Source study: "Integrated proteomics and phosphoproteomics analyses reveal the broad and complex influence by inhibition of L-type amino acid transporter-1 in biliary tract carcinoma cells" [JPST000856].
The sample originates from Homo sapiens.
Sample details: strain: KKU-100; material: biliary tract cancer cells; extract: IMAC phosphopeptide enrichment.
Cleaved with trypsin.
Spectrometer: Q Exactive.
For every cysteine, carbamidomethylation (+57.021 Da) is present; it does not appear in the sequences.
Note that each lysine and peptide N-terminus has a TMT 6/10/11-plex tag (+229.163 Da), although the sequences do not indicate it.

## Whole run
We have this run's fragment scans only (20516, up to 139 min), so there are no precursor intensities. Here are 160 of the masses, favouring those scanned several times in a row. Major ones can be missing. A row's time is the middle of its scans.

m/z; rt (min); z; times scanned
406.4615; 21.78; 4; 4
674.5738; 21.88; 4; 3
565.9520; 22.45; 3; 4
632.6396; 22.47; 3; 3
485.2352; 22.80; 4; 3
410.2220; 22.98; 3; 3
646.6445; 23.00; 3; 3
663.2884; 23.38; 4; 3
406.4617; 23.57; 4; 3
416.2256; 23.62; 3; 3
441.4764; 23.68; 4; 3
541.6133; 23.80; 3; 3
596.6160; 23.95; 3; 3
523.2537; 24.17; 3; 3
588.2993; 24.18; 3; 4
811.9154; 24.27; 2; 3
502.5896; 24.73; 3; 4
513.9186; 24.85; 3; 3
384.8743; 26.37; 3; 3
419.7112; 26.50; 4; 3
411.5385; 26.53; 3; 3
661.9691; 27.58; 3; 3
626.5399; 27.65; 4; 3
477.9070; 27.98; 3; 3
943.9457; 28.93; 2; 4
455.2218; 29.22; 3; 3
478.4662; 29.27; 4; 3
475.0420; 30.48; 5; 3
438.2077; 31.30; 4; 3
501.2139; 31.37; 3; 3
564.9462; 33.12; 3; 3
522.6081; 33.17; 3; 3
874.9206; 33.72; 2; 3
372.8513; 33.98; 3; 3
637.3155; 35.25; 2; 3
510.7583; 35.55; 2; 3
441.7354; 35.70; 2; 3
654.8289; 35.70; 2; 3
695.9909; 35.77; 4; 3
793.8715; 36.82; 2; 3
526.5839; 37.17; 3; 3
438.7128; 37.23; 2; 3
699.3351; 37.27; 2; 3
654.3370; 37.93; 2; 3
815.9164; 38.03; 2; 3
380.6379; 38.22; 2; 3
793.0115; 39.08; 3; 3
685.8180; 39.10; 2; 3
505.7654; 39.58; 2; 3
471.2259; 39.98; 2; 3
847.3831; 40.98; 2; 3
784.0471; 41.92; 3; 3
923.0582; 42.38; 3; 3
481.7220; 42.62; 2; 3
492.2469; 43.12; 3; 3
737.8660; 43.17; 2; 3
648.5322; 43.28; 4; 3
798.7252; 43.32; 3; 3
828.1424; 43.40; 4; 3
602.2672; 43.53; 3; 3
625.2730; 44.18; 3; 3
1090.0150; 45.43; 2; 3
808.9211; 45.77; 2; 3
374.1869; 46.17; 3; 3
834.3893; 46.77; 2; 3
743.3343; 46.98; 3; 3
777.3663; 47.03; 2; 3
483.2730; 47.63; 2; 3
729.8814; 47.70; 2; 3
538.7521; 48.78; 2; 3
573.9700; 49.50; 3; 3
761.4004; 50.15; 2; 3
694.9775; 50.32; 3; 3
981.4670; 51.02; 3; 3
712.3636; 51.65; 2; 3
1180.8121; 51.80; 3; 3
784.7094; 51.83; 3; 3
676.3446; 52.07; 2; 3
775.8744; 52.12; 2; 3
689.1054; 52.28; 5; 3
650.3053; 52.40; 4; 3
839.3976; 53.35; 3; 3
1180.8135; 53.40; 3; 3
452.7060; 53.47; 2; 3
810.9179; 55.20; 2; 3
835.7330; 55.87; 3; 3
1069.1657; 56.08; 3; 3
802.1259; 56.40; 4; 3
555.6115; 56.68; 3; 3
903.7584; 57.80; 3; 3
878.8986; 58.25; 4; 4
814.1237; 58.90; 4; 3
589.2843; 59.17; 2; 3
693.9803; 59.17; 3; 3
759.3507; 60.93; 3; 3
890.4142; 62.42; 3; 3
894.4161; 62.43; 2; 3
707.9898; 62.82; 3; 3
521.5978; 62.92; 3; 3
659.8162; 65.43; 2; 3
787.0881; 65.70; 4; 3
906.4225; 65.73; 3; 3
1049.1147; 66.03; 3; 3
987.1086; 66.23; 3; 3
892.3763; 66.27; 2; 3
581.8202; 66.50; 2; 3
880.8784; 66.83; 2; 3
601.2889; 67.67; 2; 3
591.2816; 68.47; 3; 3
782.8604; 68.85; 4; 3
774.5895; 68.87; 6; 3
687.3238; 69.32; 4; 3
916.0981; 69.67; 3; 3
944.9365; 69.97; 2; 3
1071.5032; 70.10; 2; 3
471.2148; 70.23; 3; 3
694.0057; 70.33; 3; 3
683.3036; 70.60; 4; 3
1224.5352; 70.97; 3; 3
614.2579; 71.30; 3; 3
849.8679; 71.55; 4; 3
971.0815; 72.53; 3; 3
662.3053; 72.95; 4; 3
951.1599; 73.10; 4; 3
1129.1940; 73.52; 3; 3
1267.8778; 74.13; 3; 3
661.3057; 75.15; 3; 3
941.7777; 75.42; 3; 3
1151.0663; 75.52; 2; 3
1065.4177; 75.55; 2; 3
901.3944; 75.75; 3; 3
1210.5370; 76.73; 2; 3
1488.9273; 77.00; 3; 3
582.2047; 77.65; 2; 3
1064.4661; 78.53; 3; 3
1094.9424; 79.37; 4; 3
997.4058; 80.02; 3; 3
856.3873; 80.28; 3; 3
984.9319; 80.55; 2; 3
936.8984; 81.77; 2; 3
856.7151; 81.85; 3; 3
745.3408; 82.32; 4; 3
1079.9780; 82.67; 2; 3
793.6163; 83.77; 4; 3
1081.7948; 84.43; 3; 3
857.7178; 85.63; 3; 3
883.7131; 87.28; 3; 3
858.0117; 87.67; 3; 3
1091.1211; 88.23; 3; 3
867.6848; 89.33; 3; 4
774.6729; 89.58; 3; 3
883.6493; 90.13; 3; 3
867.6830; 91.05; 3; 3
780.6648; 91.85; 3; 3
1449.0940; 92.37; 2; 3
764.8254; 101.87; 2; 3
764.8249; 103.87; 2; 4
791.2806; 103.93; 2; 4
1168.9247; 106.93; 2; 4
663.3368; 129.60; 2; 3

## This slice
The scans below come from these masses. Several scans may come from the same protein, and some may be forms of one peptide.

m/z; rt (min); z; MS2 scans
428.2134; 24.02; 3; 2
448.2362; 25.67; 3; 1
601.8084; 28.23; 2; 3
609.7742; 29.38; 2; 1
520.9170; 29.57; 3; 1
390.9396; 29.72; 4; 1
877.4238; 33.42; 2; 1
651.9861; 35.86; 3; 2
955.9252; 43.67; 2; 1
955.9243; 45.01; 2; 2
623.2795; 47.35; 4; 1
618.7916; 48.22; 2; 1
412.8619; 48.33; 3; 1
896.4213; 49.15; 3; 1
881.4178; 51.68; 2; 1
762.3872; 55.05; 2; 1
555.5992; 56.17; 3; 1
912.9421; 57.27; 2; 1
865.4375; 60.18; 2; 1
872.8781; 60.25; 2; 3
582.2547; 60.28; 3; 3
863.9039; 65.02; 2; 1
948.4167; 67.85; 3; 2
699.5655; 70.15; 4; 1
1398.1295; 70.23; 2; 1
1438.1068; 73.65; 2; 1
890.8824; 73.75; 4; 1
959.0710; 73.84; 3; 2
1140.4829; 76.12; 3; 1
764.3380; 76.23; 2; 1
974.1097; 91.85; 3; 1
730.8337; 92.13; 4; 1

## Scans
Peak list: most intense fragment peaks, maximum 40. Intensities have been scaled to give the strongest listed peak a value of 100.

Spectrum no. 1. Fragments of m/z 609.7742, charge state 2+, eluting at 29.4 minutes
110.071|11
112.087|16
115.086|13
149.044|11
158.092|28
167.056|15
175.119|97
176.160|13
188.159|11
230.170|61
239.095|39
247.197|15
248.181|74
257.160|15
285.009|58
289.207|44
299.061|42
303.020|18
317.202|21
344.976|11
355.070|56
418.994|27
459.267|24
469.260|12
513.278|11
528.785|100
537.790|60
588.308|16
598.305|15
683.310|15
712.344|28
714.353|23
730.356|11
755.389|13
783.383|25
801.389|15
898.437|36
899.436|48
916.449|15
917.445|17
Peptide: SM(ox)S(ph)ENAVR
Assignment confidence: fairly confident
From: Mitochondrial fission factor (MFF, Q9GZY8)
Peak assignments: 175.119 y1, 230.170 intact tag, 289.207 a1, 158.092 y1-NH3, 459.267 y4, 317.202 b1, 112.087 Imm-R-NH3, 588.308 y5, 257.160 y2-NH3

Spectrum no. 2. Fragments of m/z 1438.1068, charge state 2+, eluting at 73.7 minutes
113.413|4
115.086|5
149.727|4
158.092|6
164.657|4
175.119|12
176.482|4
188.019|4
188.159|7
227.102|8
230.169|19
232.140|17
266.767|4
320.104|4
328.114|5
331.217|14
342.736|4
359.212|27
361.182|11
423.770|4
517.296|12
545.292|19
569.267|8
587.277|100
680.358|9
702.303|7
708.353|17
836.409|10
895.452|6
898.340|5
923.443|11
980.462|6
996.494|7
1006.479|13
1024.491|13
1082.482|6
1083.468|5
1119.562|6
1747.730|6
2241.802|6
Peptide: EWYQSTIPQS(ph)PS(ph)PAPDDPEEGR
Assignment confidence: confident
From: Isoform 9 of 3',5'-cyclic-AMP phosphodiesterase 4D (PDE4D, Q08499-10) (or a close relative)
Peak assignments: 587.277 y5, 359.212 b1, 545.292 b2, 230.169 intact tag, 232.140 y2, 708.353 b3, 331.217 a1, 1024.491 b6, 1006.479 b6-H2O, 175.119 y1, 517.296 a2, 361.182 y3, 923.443 b5, 836.409 b4, 680.358 a3, 569.267 y5-H2O, 227.102 int(PE), 702.303 y6, 996.494 a6, 158.092 y1-NH3, 1082.482 y10, 1119.562 b7-H2O, 895.452 a5, 328.114 int(PDD)

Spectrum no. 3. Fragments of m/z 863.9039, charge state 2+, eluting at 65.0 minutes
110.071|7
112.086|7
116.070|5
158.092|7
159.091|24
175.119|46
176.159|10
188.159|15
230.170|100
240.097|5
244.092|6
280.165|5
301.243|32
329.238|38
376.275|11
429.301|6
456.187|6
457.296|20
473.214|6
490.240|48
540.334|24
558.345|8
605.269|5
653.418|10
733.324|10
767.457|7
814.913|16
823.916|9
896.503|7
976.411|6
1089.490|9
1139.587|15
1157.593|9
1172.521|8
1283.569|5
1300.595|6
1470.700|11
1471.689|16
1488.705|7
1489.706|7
Peptide: VQT(ph)LNEQDWER
Assignment confidence: confident
From: Liprin-alpha-1 (PPFIA1, Q13136)
Peak assignments: 230.170 intact tag, 490.240 y3, 175.119 y1, 329.238 b1, 301.243 a1, 540.334 b3-H3PO4, 159.091 Imm-W, 457.296 b2, 814.913 precursor-H3PO4²⁺, 1139.587 b8-H3PO4, 653.418 b4-H3PO4, 733.324 y5, 1089.490 y8, 1172.521 y9-H3PO4, 767.457 b5-H3PO4, 896.503 b6-H3PO4, 158.092 y1-NH3, 112.086 Imm-R-NH3, 976.411 y7, 473.214 y3-NH3, 429.301 a2, 1300.595 y10-H3PO4, 244.092 int(NE), 605.269 y4

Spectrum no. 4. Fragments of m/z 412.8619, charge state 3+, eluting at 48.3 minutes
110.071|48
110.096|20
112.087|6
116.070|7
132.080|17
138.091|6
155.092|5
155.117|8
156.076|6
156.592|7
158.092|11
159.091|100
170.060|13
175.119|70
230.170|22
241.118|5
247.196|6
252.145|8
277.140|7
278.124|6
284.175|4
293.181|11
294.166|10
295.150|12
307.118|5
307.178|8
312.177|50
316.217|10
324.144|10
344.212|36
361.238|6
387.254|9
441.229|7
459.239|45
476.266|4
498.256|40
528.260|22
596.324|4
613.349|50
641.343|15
Peptide: NDS(ph)LWHR
Assignment confidence: confident
From: Mitochondrial fission factor (MFF, Q9GZY8)
Peak assignments: 159.091 Imm-W, 175.119 y1, 312.177 y2, 110.071 Imm-H, 459.239 b2, 498.256 y3, 344.212 b1, 528.260 b3-H3PO4, 230.170 intact tag, 641.343 b4-H3PO4, 295.150 y2-NH3, 158.092 y1-NH3, 324.144 int(WH), 294.166 y2-H2O, 316.217 a1, 156.592 y2²⁺, 441.229 b2-H2O, 112.087 Imm-R-NH3, 241.118 y3-NH3²⁺

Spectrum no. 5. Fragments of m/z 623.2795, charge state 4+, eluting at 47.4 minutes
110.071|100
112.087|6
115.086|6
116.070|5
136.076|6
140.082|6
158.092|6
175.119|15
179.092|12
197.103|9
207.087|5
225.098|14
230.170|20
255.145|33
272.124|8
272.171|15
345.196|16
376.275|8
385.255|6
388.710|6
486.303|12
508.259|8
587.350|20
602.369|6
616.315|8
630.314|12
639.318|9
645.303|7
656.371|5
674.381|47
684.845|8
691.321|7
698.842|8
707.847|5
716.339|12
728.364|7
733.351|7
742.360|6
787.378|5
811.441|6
Peptide: DYNS(ph)LTRSEHS(ph)HSTTLPR
Assignment confidence: tentative
Other candidates: DYNSLTRS(ph)EHS(ph)HSTTLPR (doubtful); DYNSLT(ph)RSEHS(ph)HSTTLPR (doubtful)
Localization is not certain.
From: Integrin beta-4 (ITGB4, P16144)
Peak assignments for the leading candidate: 110.071 Imm-H, 674.381 y6, 255.145 y2-NH3, 587.350 y5, 230.170 intact tag, 345.196 b1, 175.119 y1, 272.171 y2, 225.098 int(HS), 486.303 y4, 197.103 int(HS-CO), 639.318 b9-H3PO4²⁺, 508.259 b2, 691.321 b4-H3PO4, 811.441 y7, 112.087 Imm-R-NH3, 136.076 Imm-Y, 158.092 y1-NH3, 385.255 y3, 656.371 y6-H2O, 207.087 int(HS-H2O), 707.847 b10-H3PO4²⁺

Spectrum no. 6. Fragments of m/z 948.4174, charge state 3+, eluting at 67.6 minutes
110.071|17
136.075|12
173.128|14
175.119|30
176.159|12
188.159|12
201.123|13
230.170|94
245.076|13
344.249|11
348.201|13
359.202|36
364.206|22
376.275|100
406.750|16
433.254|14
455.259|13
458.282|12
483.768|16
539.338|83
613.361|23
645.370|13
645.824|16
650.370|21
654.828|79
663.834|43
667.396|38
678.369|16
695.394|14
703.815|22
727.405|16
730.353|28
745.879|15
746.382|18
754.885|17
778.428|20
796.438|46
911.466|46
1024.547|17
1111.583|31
Peptide: no peptide assigned

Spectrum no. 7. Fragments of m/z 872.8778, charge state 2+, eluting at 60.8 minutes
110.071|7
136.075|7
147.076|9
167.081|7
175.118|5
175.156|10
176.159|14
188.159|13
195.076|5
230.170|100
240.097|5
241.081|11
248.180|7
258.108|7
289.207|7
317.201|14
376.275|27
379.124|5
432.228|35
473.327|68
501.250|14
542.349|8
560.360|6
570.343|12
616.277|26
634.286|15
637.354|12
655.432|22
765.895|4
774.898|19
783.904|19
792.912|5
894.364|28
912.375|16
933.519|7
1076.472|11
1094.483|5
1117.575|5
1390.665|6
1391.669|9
Peptide: SDS(ph)DYDLS(ph)PK
Assignment confidence: confident
From: Isoform 9 of 3',5'-cyclic-AMP phosphodiesterase 4D (PDE4D, Q08499-10) (or a close relative)
Peak assignments: 230.170 intact tag, 473.327 y2, 432.228 b2, 894.364 b6-H3PO4, 376.275 y1, 616.277 b4-H3PO4, 655.432 y4-H3PO4, 501.250 b3-H3PO4, 317.201 b1, 542.349 y3-H3PO4, 289.207 a1, 933.519 y6-H3PO4, 136.075 Imm-Y

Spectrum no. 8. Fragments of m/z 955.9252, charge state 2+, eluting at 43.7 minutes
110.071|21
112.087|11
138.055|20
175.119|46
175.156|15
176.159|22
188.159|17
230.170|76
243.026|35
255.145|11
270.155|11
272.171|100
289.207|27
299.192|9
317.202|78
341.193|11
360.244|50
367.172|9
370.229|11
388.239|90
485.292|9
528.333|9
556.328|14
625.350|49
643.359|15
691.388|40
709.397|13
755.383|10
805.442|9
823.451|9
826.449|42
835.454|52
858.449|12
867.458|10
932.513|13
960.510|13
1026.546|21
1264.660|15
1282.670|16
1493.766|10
Peptide: SAPASPT(ph)HPGLM(ox)S(ph)PR
Assignment confidence: fairly confident
From: Forkhead box protein K1 (FOXK1, P85037)
Peak assignments: 272.171 y2, 388.239 b2, 317.202 b1, 230.170 intact tag, 360.244 a2, 625.350 b5-H2O, 175.119 y1, 289.207 a1, 110.071 Imm-H, 643.359 b5, 556.328 b4, 960.510 b8-H3PO4, 341.193 y3-H3PO4, 255.145 y2-NH3, 370.229 b2-H2O, 112.087 Imm-R-NH3, 755.383 y7-H3PO4, 823.451 b7-H3PO4, 528.333 a4, 485.292 b3

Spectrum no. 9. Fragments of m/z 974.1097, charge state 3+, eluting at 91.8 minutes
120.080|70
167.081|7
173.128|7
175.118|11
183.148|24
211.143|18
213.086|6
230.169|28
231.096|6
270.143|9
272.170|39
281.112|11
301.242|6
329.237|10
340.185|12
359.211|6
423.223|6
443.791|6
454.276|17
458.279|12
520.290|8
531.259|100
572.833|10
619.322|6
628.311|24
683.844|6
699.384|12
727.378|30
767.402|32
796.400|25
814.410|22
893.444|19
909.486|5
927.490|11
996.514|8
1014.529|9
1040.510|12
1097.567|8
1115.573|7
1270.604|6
Peptide: EGDPVSLSTPLETEFGS(ph)PSELS(ph)PR
Assignment confidence: leaning
Other candidates: EGDPVSLSTPLET(ph)EFGSPSELS(ph)PR (doubtful)
Localization is not certain.
From: Telomerase Cajal body protein 1 (WRAP53, Q9BUR4)
Peak assignments for the leading candidate: 531.259 b3, 120.080 Imm-F, 272.170 y2, 767.402 y7-H3PO4, 727.378 b5, 230.169 intact tag, 796.400 b6-H2O, 183.148 int(PL-CO), 628.311 b4, 814.410 b6, 211.143 int(PL), 454.276 y4-H3PO4, 340.185 int(PLE), 699.384 a5, 175.118 y1, 927.490 b7, 1014.529 b8, 996.514 b8-H2O, 1097.567 b9-H2O, 1115.573 b9, 213.086 int(DP), 231.096 int(ET), 359.211 b1, 909.486 b7-H2O

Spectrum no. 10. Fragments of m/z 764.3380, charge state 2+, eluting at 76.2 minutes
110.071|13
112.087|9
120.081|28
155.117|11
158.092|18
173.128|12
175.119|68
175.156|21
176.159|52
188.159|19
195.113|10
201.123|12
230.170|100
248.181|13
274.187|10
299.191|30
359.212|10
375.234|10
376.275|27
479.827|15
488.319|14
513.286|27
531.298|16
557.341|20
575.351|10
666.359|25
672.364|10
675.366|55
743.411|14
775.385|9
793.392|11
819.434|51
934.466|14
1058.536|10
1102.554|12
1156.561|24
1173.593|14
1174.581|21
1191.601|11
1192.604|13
Peptide: S(ph)VDFDS(ph)LTVR
Assignment confidence: confident
From: CD2-associated protein (CD2AP, Q9Y5K6)
Peak assignments: 230.170 intact tag, 175.119 y1, 819.434 y7-H3PO4, 120.081 Imm-F, 513.286 b3-H3PO4, 557.341 y5-H3PO4, 158.092 y1-NH3, 934.466 y8-H3PO4, 488.319 y4, 375.234 y3, 274.187 y2, 672.364 y6-H3PO4, 112.087 Imm-R-NH3, 775.385 b5-H3PO4

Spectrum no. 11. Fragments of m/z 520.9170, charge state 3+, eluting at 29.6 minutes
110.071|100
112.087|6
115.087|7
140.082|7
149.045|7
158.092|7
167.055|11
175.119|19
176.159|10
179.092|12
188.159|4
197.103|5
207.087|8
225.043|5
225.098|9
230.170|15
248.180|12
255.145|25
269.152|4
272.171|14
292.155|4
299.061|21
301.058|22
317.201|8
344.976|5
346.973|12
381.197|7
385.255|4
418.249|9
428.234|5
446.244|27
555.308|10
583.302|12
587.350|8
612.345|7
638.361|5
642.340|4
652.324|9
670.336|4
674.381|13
Peptide: SEHS(ph)HSTTLPR
Assignment confidence: leaning
Other candidates: SEHSHS(ph)TTLPR (doubtful)
Localization is not certain.
From: Integrin beta-4 (ITGB4, P16144)
Peak assignments for the leading candidate: 110.071 Imm-H, 446.244 b2, 255.145 y2-NH3, 175.119 y1, 230.170 intact tag, 272.171 y2, 674.381 y6, 583.302 b3, 555.308 a3, 418.249 a2, 652.324 b4-H3PO4, 225.098 int(HS), 317.201 b1, 207.087 int(HS-H2O), 587.350 y5, 158.092 y1-NH3, 112.087 Imm-R-NH3, 428.234 b2-H2O, 197.103 int(HS-CO), 385.255 y3, 292.155 b3²⁺

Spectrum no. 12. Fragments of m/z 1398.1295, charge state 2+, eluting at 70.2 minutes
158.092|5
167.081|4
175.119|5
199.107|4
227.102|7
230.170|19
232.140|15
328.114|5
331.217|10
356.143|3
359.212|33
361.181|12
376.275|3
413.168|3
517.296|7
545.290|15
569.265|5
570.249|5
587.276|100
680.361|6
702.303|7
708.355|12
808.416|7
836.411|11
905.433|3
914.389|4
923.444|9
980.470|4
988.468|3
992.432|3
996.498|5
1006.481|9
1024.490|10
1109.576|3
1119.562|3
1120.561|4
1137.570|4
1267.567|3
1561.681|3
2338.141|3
Peptide: EWYQSTIPQS(ph)PSPAPDDPEEGR
Assignment confidence: tentative
Other candidates: EWYQSTIPQSPS(ph)PAPDDPEEGR (tentative)
Localization is not certain.
From: Isoform 9 of 3',5'-cyclic-AMP phosphodiesterase 4D (PDE4D, Q08499-10) (or a close relative)
Peak assignments for the leading candidate: 587.276 y5, 359.212 b1, 230.170 intact tag, 232.140 y2, 545.290 b2, 361.181 y3, 708.355 b3, 836.411 b4, 1024.490 b6, 331.217 a1, 1006.481 b6-H2O, 923.444 b5, 227.102 int(PE), 517.296 a2, 808.416 a4, 702.303 y6, 680.361 a3, 175.119 y1, 158.092 y1-NH3, 570.249 y5-NH3, 328.114 int(PDD), 996.498 a6, 569.265 y5-H2O, 914.389 y8, 1137.570 b7, 199.107 int(PE-CO), 1120.561 b7-H2O M+1, 1119.562 b7-H2O, 905.433 b5-H2O, 413.168 int(PEEG), 1109.576 a7, 356.143 int(PEE)

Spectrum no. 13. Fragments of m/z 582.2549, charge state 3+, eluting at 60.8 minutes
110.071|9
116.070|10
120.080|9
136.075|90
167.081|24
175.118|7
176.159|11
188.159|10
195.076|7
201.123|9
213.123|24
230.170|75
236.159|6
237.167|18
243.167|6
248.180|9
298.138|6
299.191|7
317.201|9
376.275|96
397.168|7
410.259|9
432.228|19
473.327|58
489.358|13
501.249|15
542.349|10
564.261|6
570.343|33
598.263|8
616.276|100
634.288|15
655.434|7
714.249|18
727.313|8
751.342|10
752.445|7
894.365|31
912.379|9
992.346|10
The same neutral mass as scan 7, at another charge and at about the same time. Recurring here: that scan's b1, b2, y1 and y2.
Peptide: SDS(ph)DYDLS(ph)PK
Assignment confidence: confident
From: Isoform 9 of 3',5'-cyclic-AMP phosphodiesterase 4D (PDE4D, Q08499-10) (or a close relative)
Peak assignments: 616.276 b4-H3PO4, 376.275 y1, 136.075 Imm-Y, 230.170 intact tag, 473.327 y2, 894.365 b6-H3PO4, 432.228 b2, 714.249 b4, 237.167 y2²⁺, 501.249 b3-H3PO4, 542.349 y3-H3PO4, 992.346 b6, 317.201 b1, 655.434 y4-H3PO4

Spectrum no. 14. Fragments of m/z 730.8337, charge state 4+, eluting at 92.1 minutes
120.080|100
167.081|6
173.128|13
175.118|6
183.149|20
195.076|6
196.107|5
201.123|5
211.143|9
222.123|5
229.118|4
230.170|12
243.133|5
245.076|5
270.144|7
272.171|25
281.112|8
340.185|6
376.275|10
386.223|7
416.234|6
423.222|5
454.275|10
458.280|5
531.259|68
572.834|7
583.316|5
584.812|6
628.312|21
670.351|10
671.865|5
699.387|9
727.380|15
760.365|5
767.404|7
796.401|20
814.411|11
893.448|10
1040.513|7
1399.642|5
Peptide: EGDPVSLSTPLETEFGS(ph)PSELS(ph)PR
Assignment confidence: tentative
Other candidates: EGDPVSLST(ph)PLETEFGSPSELS(ph)PR (doubtful); EGDPVSLS(ph)TPLETEFGSPSELS(ph)PR (doubtful); EGDPVSLSTPLET(ph)EFGSPSELS(ph)PR (doubtful)
Localization is not certain.
From: Telomerase Cajal body protein 1 (WRAP53, Q9BUR4)
Peak assignments for the leading candidate: 120.080 Imm-F, 531.259 b3, 272.171 y2, 628.312 b4, 183.149 int(PL-CO), 796.401 b6-H2O, 727.380 b5, 173.128 int(SL-CO), 230.170 intact tag, 814.411 b6, 454.275 y4-H3PO4, 670.351 y6-H3PO4, 211.143 int(PL), 699.387 a5, 767.404 y7-H3PO4, 340.185 int(PLE), 416.234 b2, 175.118 y1, 243.133 int(LE), 201.123 int(SL), 583.316 y5-H3PO4

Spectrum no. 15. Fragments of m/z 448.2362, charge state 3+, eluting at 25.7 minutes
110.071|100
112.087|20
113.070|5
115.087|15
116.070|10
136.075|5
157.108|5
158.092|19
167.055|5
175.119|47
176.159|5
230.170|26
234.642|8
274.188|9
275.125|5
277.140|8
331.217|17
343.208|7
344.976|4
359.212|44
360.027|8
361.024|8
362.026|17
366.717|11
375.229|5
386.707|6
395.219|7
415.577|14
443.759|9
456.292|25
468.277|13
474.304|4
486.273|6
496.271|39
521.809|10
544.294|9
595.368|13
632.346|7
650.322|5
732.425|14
Peptide: EHHRLS(ph)VR
Assignment confidence: fairly confident
From: Protein PIMREG (PIMREG, Q9BSJ6)
Peak assignments: 110.071 Imm-H, 175.119 y1, 359.212 b1, 496.271 b2, 230.170 intact tag, 456.292 y4-H3PO4, 112.087 Imm-R-NH3, 158.092 y1-NH3, 331.217 a1, 415.577 precursor-H3PO4³⁺, 468.277 a2, 443.759 y7-H3PO4²⁺, 274.188 y2, 395.219 b4²⁺, 343.208 y3-H3PO4, 386.707 b4-NH3²⁺, 486.273 b6-H3PO4²⁺, 157.108 y1-H2O, 275.125 int(HH), 375.229 y6-H3PO4²⁺

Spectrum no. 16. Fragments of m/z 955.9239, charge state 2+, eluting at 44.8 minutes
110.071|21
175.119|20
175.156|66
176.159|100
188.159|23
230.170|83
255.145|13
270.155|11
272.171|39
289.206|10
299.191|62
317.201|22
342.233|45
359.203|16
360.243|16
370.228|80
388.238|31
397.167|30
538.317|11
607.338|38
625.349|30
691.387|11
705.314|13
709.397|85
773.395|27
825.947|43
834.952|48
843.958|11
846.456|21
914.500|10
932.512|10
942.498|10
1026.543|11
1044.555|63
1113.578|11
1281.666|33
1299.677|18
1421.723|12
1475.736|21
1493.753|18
Peptide: S(ph)APASPT(ph)HPGLM(ox)SPR
Assignment confidence: fairly confident
Other candidates: S(ph)APAS(ph)PTHPGLM(ox)SPR (doubtful)
Localization is not certain.
From: Forkhead box protein K1 (FOXK1, P85037)
Peak assignments for the leading candidate: 709.397 y7-CH4SO, 230.170 intact tag, 370.228 b2-H3PO4, 272.171 y2, 397.167 b1, 625.349 b5-H3PO4, 773.395 y7, 110.071 Imm-H, 846.456 y8-CH4SO, 175.119 y1, 359.203 y3, 705.314 b5-H2O, 255.145 y2-NH3, 538.317 b4-H3PO4

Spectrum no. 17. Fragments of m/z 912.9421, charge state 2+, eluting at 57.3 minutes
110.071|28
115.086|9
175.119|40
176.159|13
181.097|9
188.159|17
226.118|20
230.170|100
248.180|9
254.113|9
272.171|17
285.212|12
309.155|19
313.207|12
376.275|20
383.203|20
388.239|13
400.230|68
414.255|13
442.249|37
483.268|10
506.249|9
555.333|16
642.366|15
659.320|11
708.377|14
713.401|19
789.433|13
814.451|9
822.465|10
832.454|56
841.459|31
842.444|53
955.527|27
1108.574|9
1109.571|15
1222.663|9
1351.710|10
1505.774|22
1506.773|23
Peptide: M(ox)EISAELPQT(ph)PQR
Assignment confidence: confident
From: E3 ubiquitin-protein ligase UBR1 (UBR1, Q8IWV7)
Peak assignments: 230.170 intact tag, 400.230 y3, 842.444 b6-CH4SO, 175.119 y1, 442.249 b2-CH4SO, 955.527 b7-CH4SO, 383.203 y3-NH3, 713.401 b5-CH4SO, 555.333 b3-CH4SO, 642.366 b4-CH4SO, 708.377 y6-H3PO4, 483.268 y4-H3PO4, 506.249 b2, 1108.574 y10-H3PO4

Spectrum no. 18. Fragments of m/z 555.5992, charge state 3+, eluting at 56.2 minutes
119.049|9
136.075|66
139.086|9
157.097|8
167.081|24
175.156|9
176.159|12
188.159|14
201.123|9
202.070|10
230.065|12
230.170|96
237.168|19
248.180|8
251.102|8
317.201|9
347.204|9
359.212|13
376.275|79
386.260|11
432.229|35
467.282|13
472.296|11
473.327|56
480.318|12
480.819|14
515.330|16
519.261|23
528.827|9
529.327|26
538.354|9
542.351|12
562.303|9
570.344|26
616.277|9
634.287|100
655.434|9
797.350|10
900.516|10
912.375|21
Relative to scan 7, this peptide measures about 79.97 Da lighter. Recurring here: scan 7's b1, b2, y1 and y2.
Peptide: SDSDYDLS(ph)PK
Assignment confidence: confident
From: Isoform 9 of 3',5'-cyclic-AMP phosphodiesterase 4D (PDE4D, Q08499-10) (or a close relative)
Peak assignments: 634.287 b4, 230.170 intact tag, 376.275 y1, 136.075 Imm-Y, 473.327 y2, 432.229 b2, 519.261 b3, 912.375 b6, 237.168 y2²⁺, 542.351 y3-H3PO4, 797.350 b5, 655.434 y4-H3PO4, 317.201 b1, 616.277 b4-H2O

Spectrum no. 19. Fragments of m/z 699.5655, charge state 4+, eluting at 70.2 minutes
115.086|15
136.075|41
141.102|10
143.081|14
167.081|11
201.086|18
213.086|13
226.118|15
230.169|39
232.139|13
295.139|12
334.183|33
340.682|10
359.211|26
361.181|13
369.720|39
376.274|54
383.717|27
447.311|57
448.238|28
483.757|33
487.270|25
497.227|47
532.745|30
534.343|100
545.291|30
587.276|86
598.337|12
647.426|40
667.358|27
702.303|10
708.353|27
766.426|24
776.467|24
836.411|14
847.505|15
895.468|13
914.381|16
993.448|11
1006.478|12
Peptide: EWYQS(ph)TIPQSPSPAPDDPEEGR
Assignment confidence: doubtful
Other candidates: EWYQSTIPQS(ph)PSPAPDDPEEGR (doubtful); EWYQSTIPQSPS(ph)PAPDDPEEGR (doubtful); EWYQST(ph)IPQSPSPAPDDPEEGR (doubtful)
Localization is not certain.
From: Isoform 9 of 3',5'-cyclic-AMP phosphodiesterase 4D (PDE4D, Q08499-10) (or a close relative)
Peak assignments for the leading candidate: 587.276 y5, 136.075 Imm-Y, 230.169 intact tag, 545.291 b2, 708.353 b3, 359.211 b1, 914.381 y8, 836.411 b4, 361.181 y3, 232.139 y2, 1006.478 b6-H3PO4, 702.303 y6

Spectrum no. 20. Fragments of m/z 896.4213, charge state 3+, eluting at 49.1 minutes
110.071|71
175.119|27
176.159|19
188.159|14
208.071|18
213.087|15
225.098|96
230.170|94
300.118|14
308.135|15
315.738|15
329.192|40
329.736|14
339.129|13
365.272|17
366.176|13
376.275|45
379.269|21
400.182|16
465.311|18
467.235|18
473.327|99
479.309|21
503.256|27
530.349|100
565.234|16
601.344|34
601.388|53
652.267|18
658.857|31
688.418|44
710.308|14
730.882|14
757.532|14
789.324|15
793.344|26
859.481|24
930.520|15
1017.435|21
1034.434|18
Peptide: KAVAEEDN(deam)GS(ph)IGEETDSSPGR
Assignment confidence: fairly confident
From: Stromal interaction molecule 1 (STIM1, Q13586)
Peak assignments: 230.170 intact tag, 329.192 y3, 601.344 b7²⁺, 658.857 b8²⁺, 503.256 y5, 175.119 y1, 479.309 b5²⁺, 379.269 b3²⁺, 1034.434 y10, 329.736 b2²⁺, 757.532 b3

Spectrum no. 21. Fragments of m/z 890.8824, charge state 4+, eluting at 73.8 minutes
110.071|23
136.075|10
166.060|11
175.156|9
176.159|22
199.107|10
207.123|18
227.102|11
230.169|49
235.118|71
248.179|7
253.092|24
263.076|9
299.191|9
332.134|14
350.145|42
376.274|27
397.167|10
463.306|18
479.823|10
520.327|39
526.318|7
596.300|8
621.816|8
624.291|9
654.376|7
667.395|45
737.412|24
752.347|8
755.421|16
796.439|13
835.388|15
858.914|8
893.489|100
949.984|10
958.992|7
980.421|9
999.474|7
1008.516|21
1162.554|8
Peptide: S(ph)GGLQT(ph)PECLS(ph)REGS(ph)PIPHDPEFGSK
Assignment confidence: fairly confident
From: Forkhead box protein K1 (FOXK1, P85037)
Peak assignments: 893.489 y6, 235.118 int(PH), 230.169 intact tag, 667.395 y4, 350.145 int(PHD), 520.327 y3, 376.274 y1, 253.092 int(HD), 110.071 Imm-H, 1008.516 y7, 207.123 int(PH-CO), 463.306 y2, 835.388 b6-H3PO4, 796.439 y5, 227.102 int(PE), 397.167 b1, 199.107 int(PE-CO), 624.291 b4, 621.816 y9²⁺, 596.300 a4, 752.347 b5, 654.376 b5-H3PO4, 526.318 b4-H3PO4

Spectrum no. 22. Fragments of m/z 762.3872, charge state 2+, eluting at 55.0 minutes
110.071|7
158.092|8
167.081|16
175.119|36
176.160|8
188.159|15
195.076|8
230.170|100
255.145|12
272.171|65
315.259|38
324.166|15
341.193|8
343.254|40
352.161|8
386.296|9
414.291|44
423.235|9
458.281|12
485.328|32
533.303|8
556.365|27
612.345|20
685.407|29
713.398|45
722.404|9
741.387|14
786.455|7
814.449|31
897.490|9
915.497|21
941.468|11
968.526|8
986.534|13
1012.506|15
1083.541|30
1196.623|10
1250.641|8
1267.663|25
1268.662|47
Peptide: LAAAEETAVS(ph)PR
Assignment confidence: confident
From: Protein PAXX (PAXX, Q9BUH6)
Peak assignments: 230.170 intact tag, 272.171 y2, 713.398 precursor-H3PO4²⁺, 414.291 b2, 343.254 b1, 315.259 a1, 175.119 y1, 485.328 b3, 814.449 b6, 1083.541 y11-H3PO4, 685.407 b5, 556.365 b4, 915.497 b7, 612.345 y6-H3PO4, 1012.506 y10-H3PO4, 741.387 y7-H3PO4, 986.534 b8, 255.145 y2-NH3, 941.468 y9-H3PO4, 386.296 a2, 897.490 b7-H2O, 968.526 b8-H2O, 341.193 y3-H3PO4, 158.092 y1-NH3, 786.455 a6

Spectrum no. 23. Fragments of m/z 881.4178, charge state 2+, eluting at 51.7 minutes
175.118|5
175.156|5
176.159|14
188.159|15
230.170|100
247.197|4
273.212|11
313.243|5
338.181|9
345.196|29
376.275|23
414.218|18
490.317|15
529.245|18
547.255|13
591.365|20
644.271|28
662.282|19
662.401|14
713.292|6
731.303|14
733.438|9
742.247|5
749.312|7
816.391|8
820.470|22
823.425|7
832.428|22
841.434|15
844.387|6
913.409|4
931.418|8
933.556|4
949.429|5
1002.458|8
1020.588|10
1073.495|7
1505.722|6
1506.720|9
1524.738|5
Peptide: DS(ph)DDSISAATNK
Assignment confidence: fairly confident
From: Double-strand break repair protein MRE11 (MRE11, P49959)
Peak assignments: 230.170 intact tag, 345.196 b1, 644.271 b4-H3PO4, 376.275 y1, 832.428 precursor-H3PO4²⁺, 820.470 y6, 591.365 y3, 529.245 b3-H3PO4, 414.218 b2-H3PO4, 490.317 y2, 662.401 y4, 731.303 b5-H3PO4, 1020.588 y8, 733.438 y5, 931.418 b7-H3PO4, 1002.458 b8-H3PO4, 1073.495 b9-H3PO4, 844.387 b6-H3PO4, 742.247 b4, 933.556 y7

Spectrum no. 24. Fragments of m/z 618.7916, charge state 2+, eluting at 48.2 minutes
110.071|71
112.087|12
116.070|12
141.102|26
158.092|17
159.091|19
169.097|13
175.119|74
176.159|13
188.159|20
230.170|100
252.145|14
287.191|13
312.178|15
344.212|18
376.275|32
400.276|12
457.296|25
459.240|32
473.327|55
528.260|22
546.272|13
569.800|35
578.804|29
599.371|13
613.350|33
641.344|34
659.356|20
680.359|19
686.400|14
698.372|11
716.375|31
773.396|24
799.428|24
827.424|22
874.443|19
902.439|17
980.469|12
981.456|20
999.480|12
Same neutral mass as scan 4, in a different charge state and at about the same time. Shared peaks include scan 4's b1, b2, y1 and y2.
Peptide: NDS(ph)LWHR
Assignment confidence: confident
From: Mitochondrial fission factor (MFF, Q9GZY8)
Peak assignments: 230.170 intact tag, 175.119 y1, 110.071 Imm-H, 569.800 precursor-H3PO4²⁺, 641.344 b4-H3PO4, 459.240 b2, 827.424 b5-H3PO4, 528.260 b3-H3PO4, 680.359 y5-H3PO4, 159.091 Imm-W, 344.212 b1, 158.092 y1-NH3, 312.178 y2, 112.087 Imm-R-NH3

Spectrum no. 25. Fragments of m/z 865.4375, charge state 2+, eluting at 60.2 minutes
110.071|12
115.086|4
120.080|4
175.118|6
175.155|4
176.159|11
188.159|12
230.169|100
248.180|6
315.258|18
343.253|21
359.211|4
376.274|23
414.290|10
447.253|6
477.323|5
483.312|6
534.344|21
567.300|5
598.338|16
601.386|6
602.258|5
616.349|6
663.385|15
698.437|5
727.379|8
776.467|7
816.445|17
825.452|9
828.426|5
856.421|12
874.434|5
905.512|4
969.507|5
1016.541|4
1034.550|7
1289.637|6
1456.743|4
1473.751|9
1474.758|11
Peptide: IAS(ph)DEEIQGTK as its M+1 isotope
Assignment confidence: leaning
From: Palladin (PALLD, Q8WX93), if the peptide is right
Peak assignments: 230.169 intact tag, 376.274 y1, 343.253 b1, 534.344 y3, 315.258 a1, 598.338 b4-H3PO4, 856.421 precursor-NH3²⁺, 414.290 b2, 727.379 b5-H3PO4, 483.312 b3-H3PO4, 477.323 y2, 969.507 b7-H3PO4, 1016.541 y7-NH3

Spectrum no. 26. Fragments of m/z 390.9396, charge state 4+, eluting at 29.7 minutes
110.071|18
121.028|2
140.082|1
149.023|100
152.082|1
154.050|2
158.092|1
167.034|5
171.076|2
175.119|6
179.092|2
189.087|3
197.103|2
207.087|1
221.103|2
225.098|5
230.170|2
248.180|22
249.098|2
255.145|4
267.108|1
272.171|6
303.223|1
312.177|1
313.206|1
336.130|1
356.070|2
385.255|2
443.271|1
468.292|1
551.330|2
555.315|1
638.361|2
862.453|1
Peptide: SEHSHSTT(ph)LPR
Assignment confidence: doubtful
Other candidates: SEHSHS(ph)TTLPR (doubtful); SEHSHST(ph)TLPR (doubtful); SEHS(ph)HSTTLPR (doubtful)
Localization is not certain.
From: Integrin beta-4 (ITGB4, P16144)
Peak assignments for the leading candidate: 110.071 Imm-H, 175.119 y1, 272.171 y2, 255.145 y2-NH3, 230.170 intact tag, 385.255 y3, 158.092 y1-NH3, 468.292 y4-H3PO4, 555.315 a3

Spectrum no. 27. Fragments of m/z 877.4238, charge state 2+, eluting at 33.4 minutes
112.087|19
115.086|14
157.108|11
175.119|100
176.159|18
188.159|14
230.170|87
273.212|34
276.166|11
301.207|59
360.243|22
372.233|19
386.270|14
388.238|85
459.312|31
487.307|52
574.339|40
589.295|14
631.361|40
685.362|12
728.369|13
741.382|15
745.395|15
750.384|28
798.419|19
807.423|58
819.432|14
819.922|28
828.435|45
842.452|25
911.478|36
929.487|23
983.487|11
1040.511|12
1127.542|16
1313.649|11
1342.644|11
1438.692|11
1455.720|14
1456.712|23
Peptide: ASVSGPNS(ph)PSETRR
Assignment confidence: fairly confident
From: E3 ubiquitin-protein ligase Midline-1 (MID1, O15344)
Peak assignments: 175.119 y1, 230.170 intact tag, 388.238 b2, 301.207 b1, 487.307 b3, 828.435 precursor-H3PO4²⁺, 631.361 b5, 574.339 b4, 911.478 b8-H3PO4, 273.212 a1, 459.312 a3, 842.452 b7, 360.243 a2, 112.087 Imm-R-NH3, 741.382 b13-H3PO4²⁺, 745.395 y6, 728.369 y6-NH3, 157.108 y1-H2O

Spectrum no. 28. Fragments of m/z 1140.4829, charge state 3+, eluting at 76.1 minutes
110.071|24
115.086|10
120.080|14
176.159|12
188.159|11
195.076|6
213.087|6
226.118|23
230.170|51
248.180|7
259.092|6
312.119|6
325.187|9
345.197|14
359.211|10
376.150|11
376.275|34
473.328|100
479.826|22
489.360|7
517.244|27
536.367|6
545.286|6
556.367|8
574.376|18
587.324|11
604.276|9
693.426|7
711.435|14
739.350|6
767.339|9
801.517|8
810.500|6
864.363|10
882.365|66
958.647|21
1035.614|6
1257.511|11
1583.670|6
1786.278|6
Peptide: no peptide assigned

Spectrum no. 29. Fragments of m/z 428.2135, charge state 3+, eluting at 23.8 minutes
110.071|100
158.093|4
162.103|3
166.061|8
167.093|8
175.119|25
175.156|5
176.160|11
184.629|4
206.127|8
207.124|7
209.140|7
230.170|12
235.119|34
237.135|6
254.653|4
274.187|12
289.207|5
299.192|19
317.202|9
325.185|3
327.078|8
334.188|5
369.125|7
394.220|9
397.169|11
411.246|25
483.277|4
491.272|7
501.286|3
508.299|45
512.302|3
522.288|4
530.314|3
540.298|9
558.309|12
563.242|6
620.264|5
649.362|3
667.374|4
Peptide: S(ph)PSGHPHVR
Assignment confidence: fairly confident
From: Palladin (PALLD, Q8WX93)
Peak assignments: 110.071 Imm-H, 508.299 y4, 235.119 int(HP), 175.119 y1, 411.246 y3, 230.170 intact tag, 274.187 y2, 397.169 b1, 394.220 y3-NH3, 540.298 b4-H3PO4, 206.127 y3²⁺, 209.140 int(HV-CO), 207.124 int(HP-CO), 491.272 y4-NH3, 563.242 b3-H2O, 237.135 int(HV), 334.188 int(PHV), 620.264 b4-H2O, 254.653 y4²⁺, 483.277 b3-H3PO4, 158.093 y1-NH3

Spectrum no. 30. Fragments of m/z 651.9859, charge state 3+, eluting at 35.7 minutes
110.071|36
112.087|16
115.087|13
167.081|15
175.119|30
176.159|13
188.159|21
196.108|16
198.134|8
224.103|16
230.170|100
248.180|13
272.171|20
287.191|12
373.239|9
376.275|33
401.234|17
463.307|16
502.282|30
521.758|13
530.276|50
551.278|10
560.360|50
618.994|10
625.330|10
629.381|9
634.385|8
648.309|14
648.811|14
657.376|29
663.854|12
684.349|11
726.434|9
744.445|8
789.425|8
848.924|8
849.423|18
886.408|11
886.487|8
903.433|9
Peptide: GNEPGSDRS(ph)PSPSK as its M+1 isotope
Assignment confidence: leaning
Other candidates: GNEPGSDRSPS(ph)PSK as its M+1 isotope (doubtful)
Localization is not certain.
From: Regulation of nuclear pre-mRNA domain-containing protein 2 (RPRD2, Q5VT52)
Peak assignments for the leading candidate: 230.170 intact tag, 560.360 y3, 530.276 b3, 376.275 y1, 502.282 a3, 272.171 y3-NH3²⁺, 401.234 b2, 463.307 y2, 112.087 Imm-R-NH3, 648.811 b11-H3PO4²⁺ M+1, 648.309 b11-H3PO4²⁺, 521.758 b8²⁺, 287.191 b1, 886.408 b7, 684.349 b5, 618.994 precursor-H3PO4³⁺, 726.434 y5-H2O, 373.239 a2, 629.381 y4-H2O, 744.445 y5

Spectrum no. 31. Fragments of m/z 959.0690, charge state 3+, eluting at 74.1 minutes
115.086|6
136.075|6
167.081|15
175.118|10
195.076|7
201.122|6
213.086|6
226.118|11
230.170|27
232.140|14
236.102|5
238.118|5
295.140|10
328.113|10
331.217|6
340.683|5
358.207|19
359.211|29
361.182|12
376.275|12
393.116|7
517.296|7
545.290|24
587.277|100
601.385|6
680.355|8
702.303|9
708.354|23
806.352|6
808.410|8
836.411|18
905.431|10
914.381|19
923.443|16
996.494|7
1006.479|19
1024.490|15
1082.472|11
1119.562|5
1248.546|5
Same neutral mass as scan 2, in a different charge state and at about the same time. The peaks in common include that scan's b5, b6, y1, y2, y3, y5, y6 and y10.
Peptide: EWYQSTIPQS(ph)PS(ph)PAPDDPEEGR
Assignment confidence: confident
From: Isoform 9 of 3',5'-cyclic-AMP phosphodiesterase 4D (PDE4D, Q08499-10) (or a close relative)
Peak assignments: 587.277 y5, 359.211 b1, 230.170 intact tag, 545.290 b2, 708.354 b3, 1006.479 b6-H2O, 914.381 y8, 836.411 b4, 923.443 b5, 1024.490 b6, 232.140 y2, 361.182 y3, 1082.472 y10, 226.118 int(PQ), 328.113 int(PDD), 175.118 y1, 905.431 b5-H2O, 702.303 y6, 680.355 a3, 996.494 a6, 393.116 int(PQS(ph)), 517.296 a2, 213.086 int(PD), 136.075 Imm-Y, 331.217 a1, 1248.546 y12-H3PO4, 1119.562 b7-H2O

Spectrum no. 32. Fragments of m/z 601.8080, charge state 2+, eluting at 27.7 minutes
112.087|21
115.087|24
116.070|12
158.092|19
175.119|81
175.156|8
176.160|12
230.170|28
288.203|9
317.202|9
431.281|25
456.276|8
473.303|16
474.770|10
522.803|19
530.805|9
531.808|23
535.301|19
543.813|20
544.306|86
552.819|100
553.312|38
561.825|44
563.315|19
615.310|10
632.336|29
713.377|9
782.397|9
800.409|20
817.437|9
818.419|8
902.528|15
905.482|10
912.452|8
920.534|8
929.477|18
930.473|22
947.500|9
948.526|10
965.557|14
Peptide: SRS(ph)TSSLR
Assignment confidence: leaning
Other candidates: SRSTSS(ph)LR (doubtful); SRSTS(ph)SLR (doubtful)
Localization is not certain.
From: Isoform 9 of 3',5'-cyclic-AMP phosphodiesterase 4D (PDE4D, Q08499-10)
Peak assignments for the leading candidate: 552.819 precursor-H3PO4²⁺, 175.119 y1, 632.336 y6-H3PO4, 230.170 intact tag, 112.087 Imm-R-NH3, 563.315 y5, 158.092 y1-NH3, 473.303 b2, 317.202 b1, 288.203 y2, 817.437 b6-H3PO4, 456.276 b2-NH3

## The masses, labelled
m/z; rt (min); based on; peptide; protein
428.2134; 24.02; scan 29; S(ph)PSGHPHVR; PALLD
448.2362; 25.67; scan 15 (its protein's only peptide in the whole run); EHHRLS(ph)VR; PIMREG (rests on one peptide)
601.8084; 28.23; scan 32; SRS(ph)TSSLR (site uncertain); PDE4D
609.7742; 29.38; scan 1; SM(ox)S(ph)ENAVR; MFF
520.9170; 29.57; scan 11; SEHS(ph)HSTTLPR (site uncertain); ITGB4
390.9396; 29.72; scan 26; SEHSHSTT(ph)LPR (site uncertain); ITGB4
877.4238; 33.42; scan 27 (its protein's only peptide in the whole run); ASVSGPNS(ph)PSETRR; MID1 (rests on one peptide)
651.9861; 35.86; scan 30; GNEPGSDRS(ph)PSPSK as its M+1 isotope (site uncertain); RPRD2
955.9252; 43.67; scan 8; SAPASPT(ph)HPGLM(ox)S(ph)PR; FOXK1
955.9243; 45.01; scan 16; S(ph)APASPT(ph)HPGLM(ox)SPR (site uncertain); FOXK1
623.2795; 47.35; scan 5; DYNS(ph)LTRSEHS(ph)HSTTLPR (site uncertain); ITGB4
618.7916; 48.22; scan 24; NDS(ph)LWHR; MFF
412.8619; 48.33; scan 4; NDS(ph)LWHR; MFF
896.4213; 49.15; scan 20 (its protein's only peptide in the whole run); KAVAEEDN(deam)GS(ph)IGEETDSSPGR; STIM1 (rests on one peptide)
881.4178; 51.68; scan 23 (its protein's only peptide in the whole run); DS(ph)DDSISAATNK; MRE11 (rests on one peptide)
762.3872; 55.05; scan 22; LAAAEETAVS(ph)PR; PAXX
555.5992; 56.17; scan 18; SDSDYDLS(ph)PK; PDE4D (or a close relative)
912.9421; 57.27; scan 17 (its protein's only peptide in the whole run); M(ox)EISAELPQT(ph)PQR; UBR1 (rests on one peptide)
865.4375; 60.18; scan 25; IAS(ph)DEEIQGTK as its M+1 isotope (uncertain); PALLD, if the peptide is right
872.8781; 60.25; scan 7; SDS(ph)DYDLS(ph)PK; PDE4D (or a close relative)
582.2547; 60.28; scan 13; SDS(ph)DYDLS(ph)PK; PDE4D (or a close relative)
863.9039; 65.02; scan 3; VQT(ph)LNEQDWER; PPFIA1
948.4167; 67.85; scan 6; not assigned; -
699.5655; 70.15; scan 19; EWYQS(ph)TIPQSPSPAPDDPEEGR (site uncertain); PDE4D (or a close relative)
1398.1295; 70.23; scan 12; EWYQSTIPQS(ph)PSPAPDDPEEGR (site uncertain); PDE4D (or a close relative)
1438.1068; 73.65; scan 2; EWYQSTIPQS(ph)PS(ph)PAPDDPEEGR; PDE4D (or a close relative)
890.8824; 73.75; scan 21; S(ph)GGLQT(ph)PECLS(ph)REGS(ph)PIPHDPEFGSK; FOXK1
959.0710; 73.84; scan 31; EWYQSTIPQS(ph)PS(ph)PAPDDPEEGR; PDE4D (or a close relative)
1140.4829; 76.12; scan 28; not assigned; -
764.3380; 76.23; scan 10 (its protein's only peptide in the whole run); S(ph)VDFDS(ph)LTVR; CD2AP (rests on one peptide)
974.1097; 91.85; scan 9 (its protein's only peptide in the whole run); EGDPVSLSTPLETEFGS(ph)PSELS(ph)PR (site uncertain); WRAP53 (rests on one peptide)
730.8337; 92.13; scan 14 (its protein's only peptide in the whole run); EGDPVSLSTPLETEFGS(ph)PSELS(ph)PR (site uncertain); WRAP53 (rests on one peptide)

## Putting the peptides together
- Scans 1, 4 and 24: 2 peptides of Mitochondrial fission factor (MFF, Q9GZY8). These scans cover residues 155-162 and 170-176 of its 342 residues.
- Scans 2, 7, 12, 13, 18, 19, 31 and 32: 3 peptides of Isoform 9 of 3',5'-cyclic-AMP phosphodiesterase 4D (PDE4D, Q08499-10). These scans cover residues 9-16, 65-74 and 576-597 of its 679 residues. 2 of the peptides could also come from a close relative.
- Scans 5, 11 and 26: 2 peptides of Integrin beta-4 (ITGB4, P16144). These scans cover residues 1491-1508 of its 1822 residues.
- Scans 8, 16 and 21: 2 peptides of Forkhead box protein K1 (FOXK1, P85037). These scans cover residues 416-456 of its 733 residues.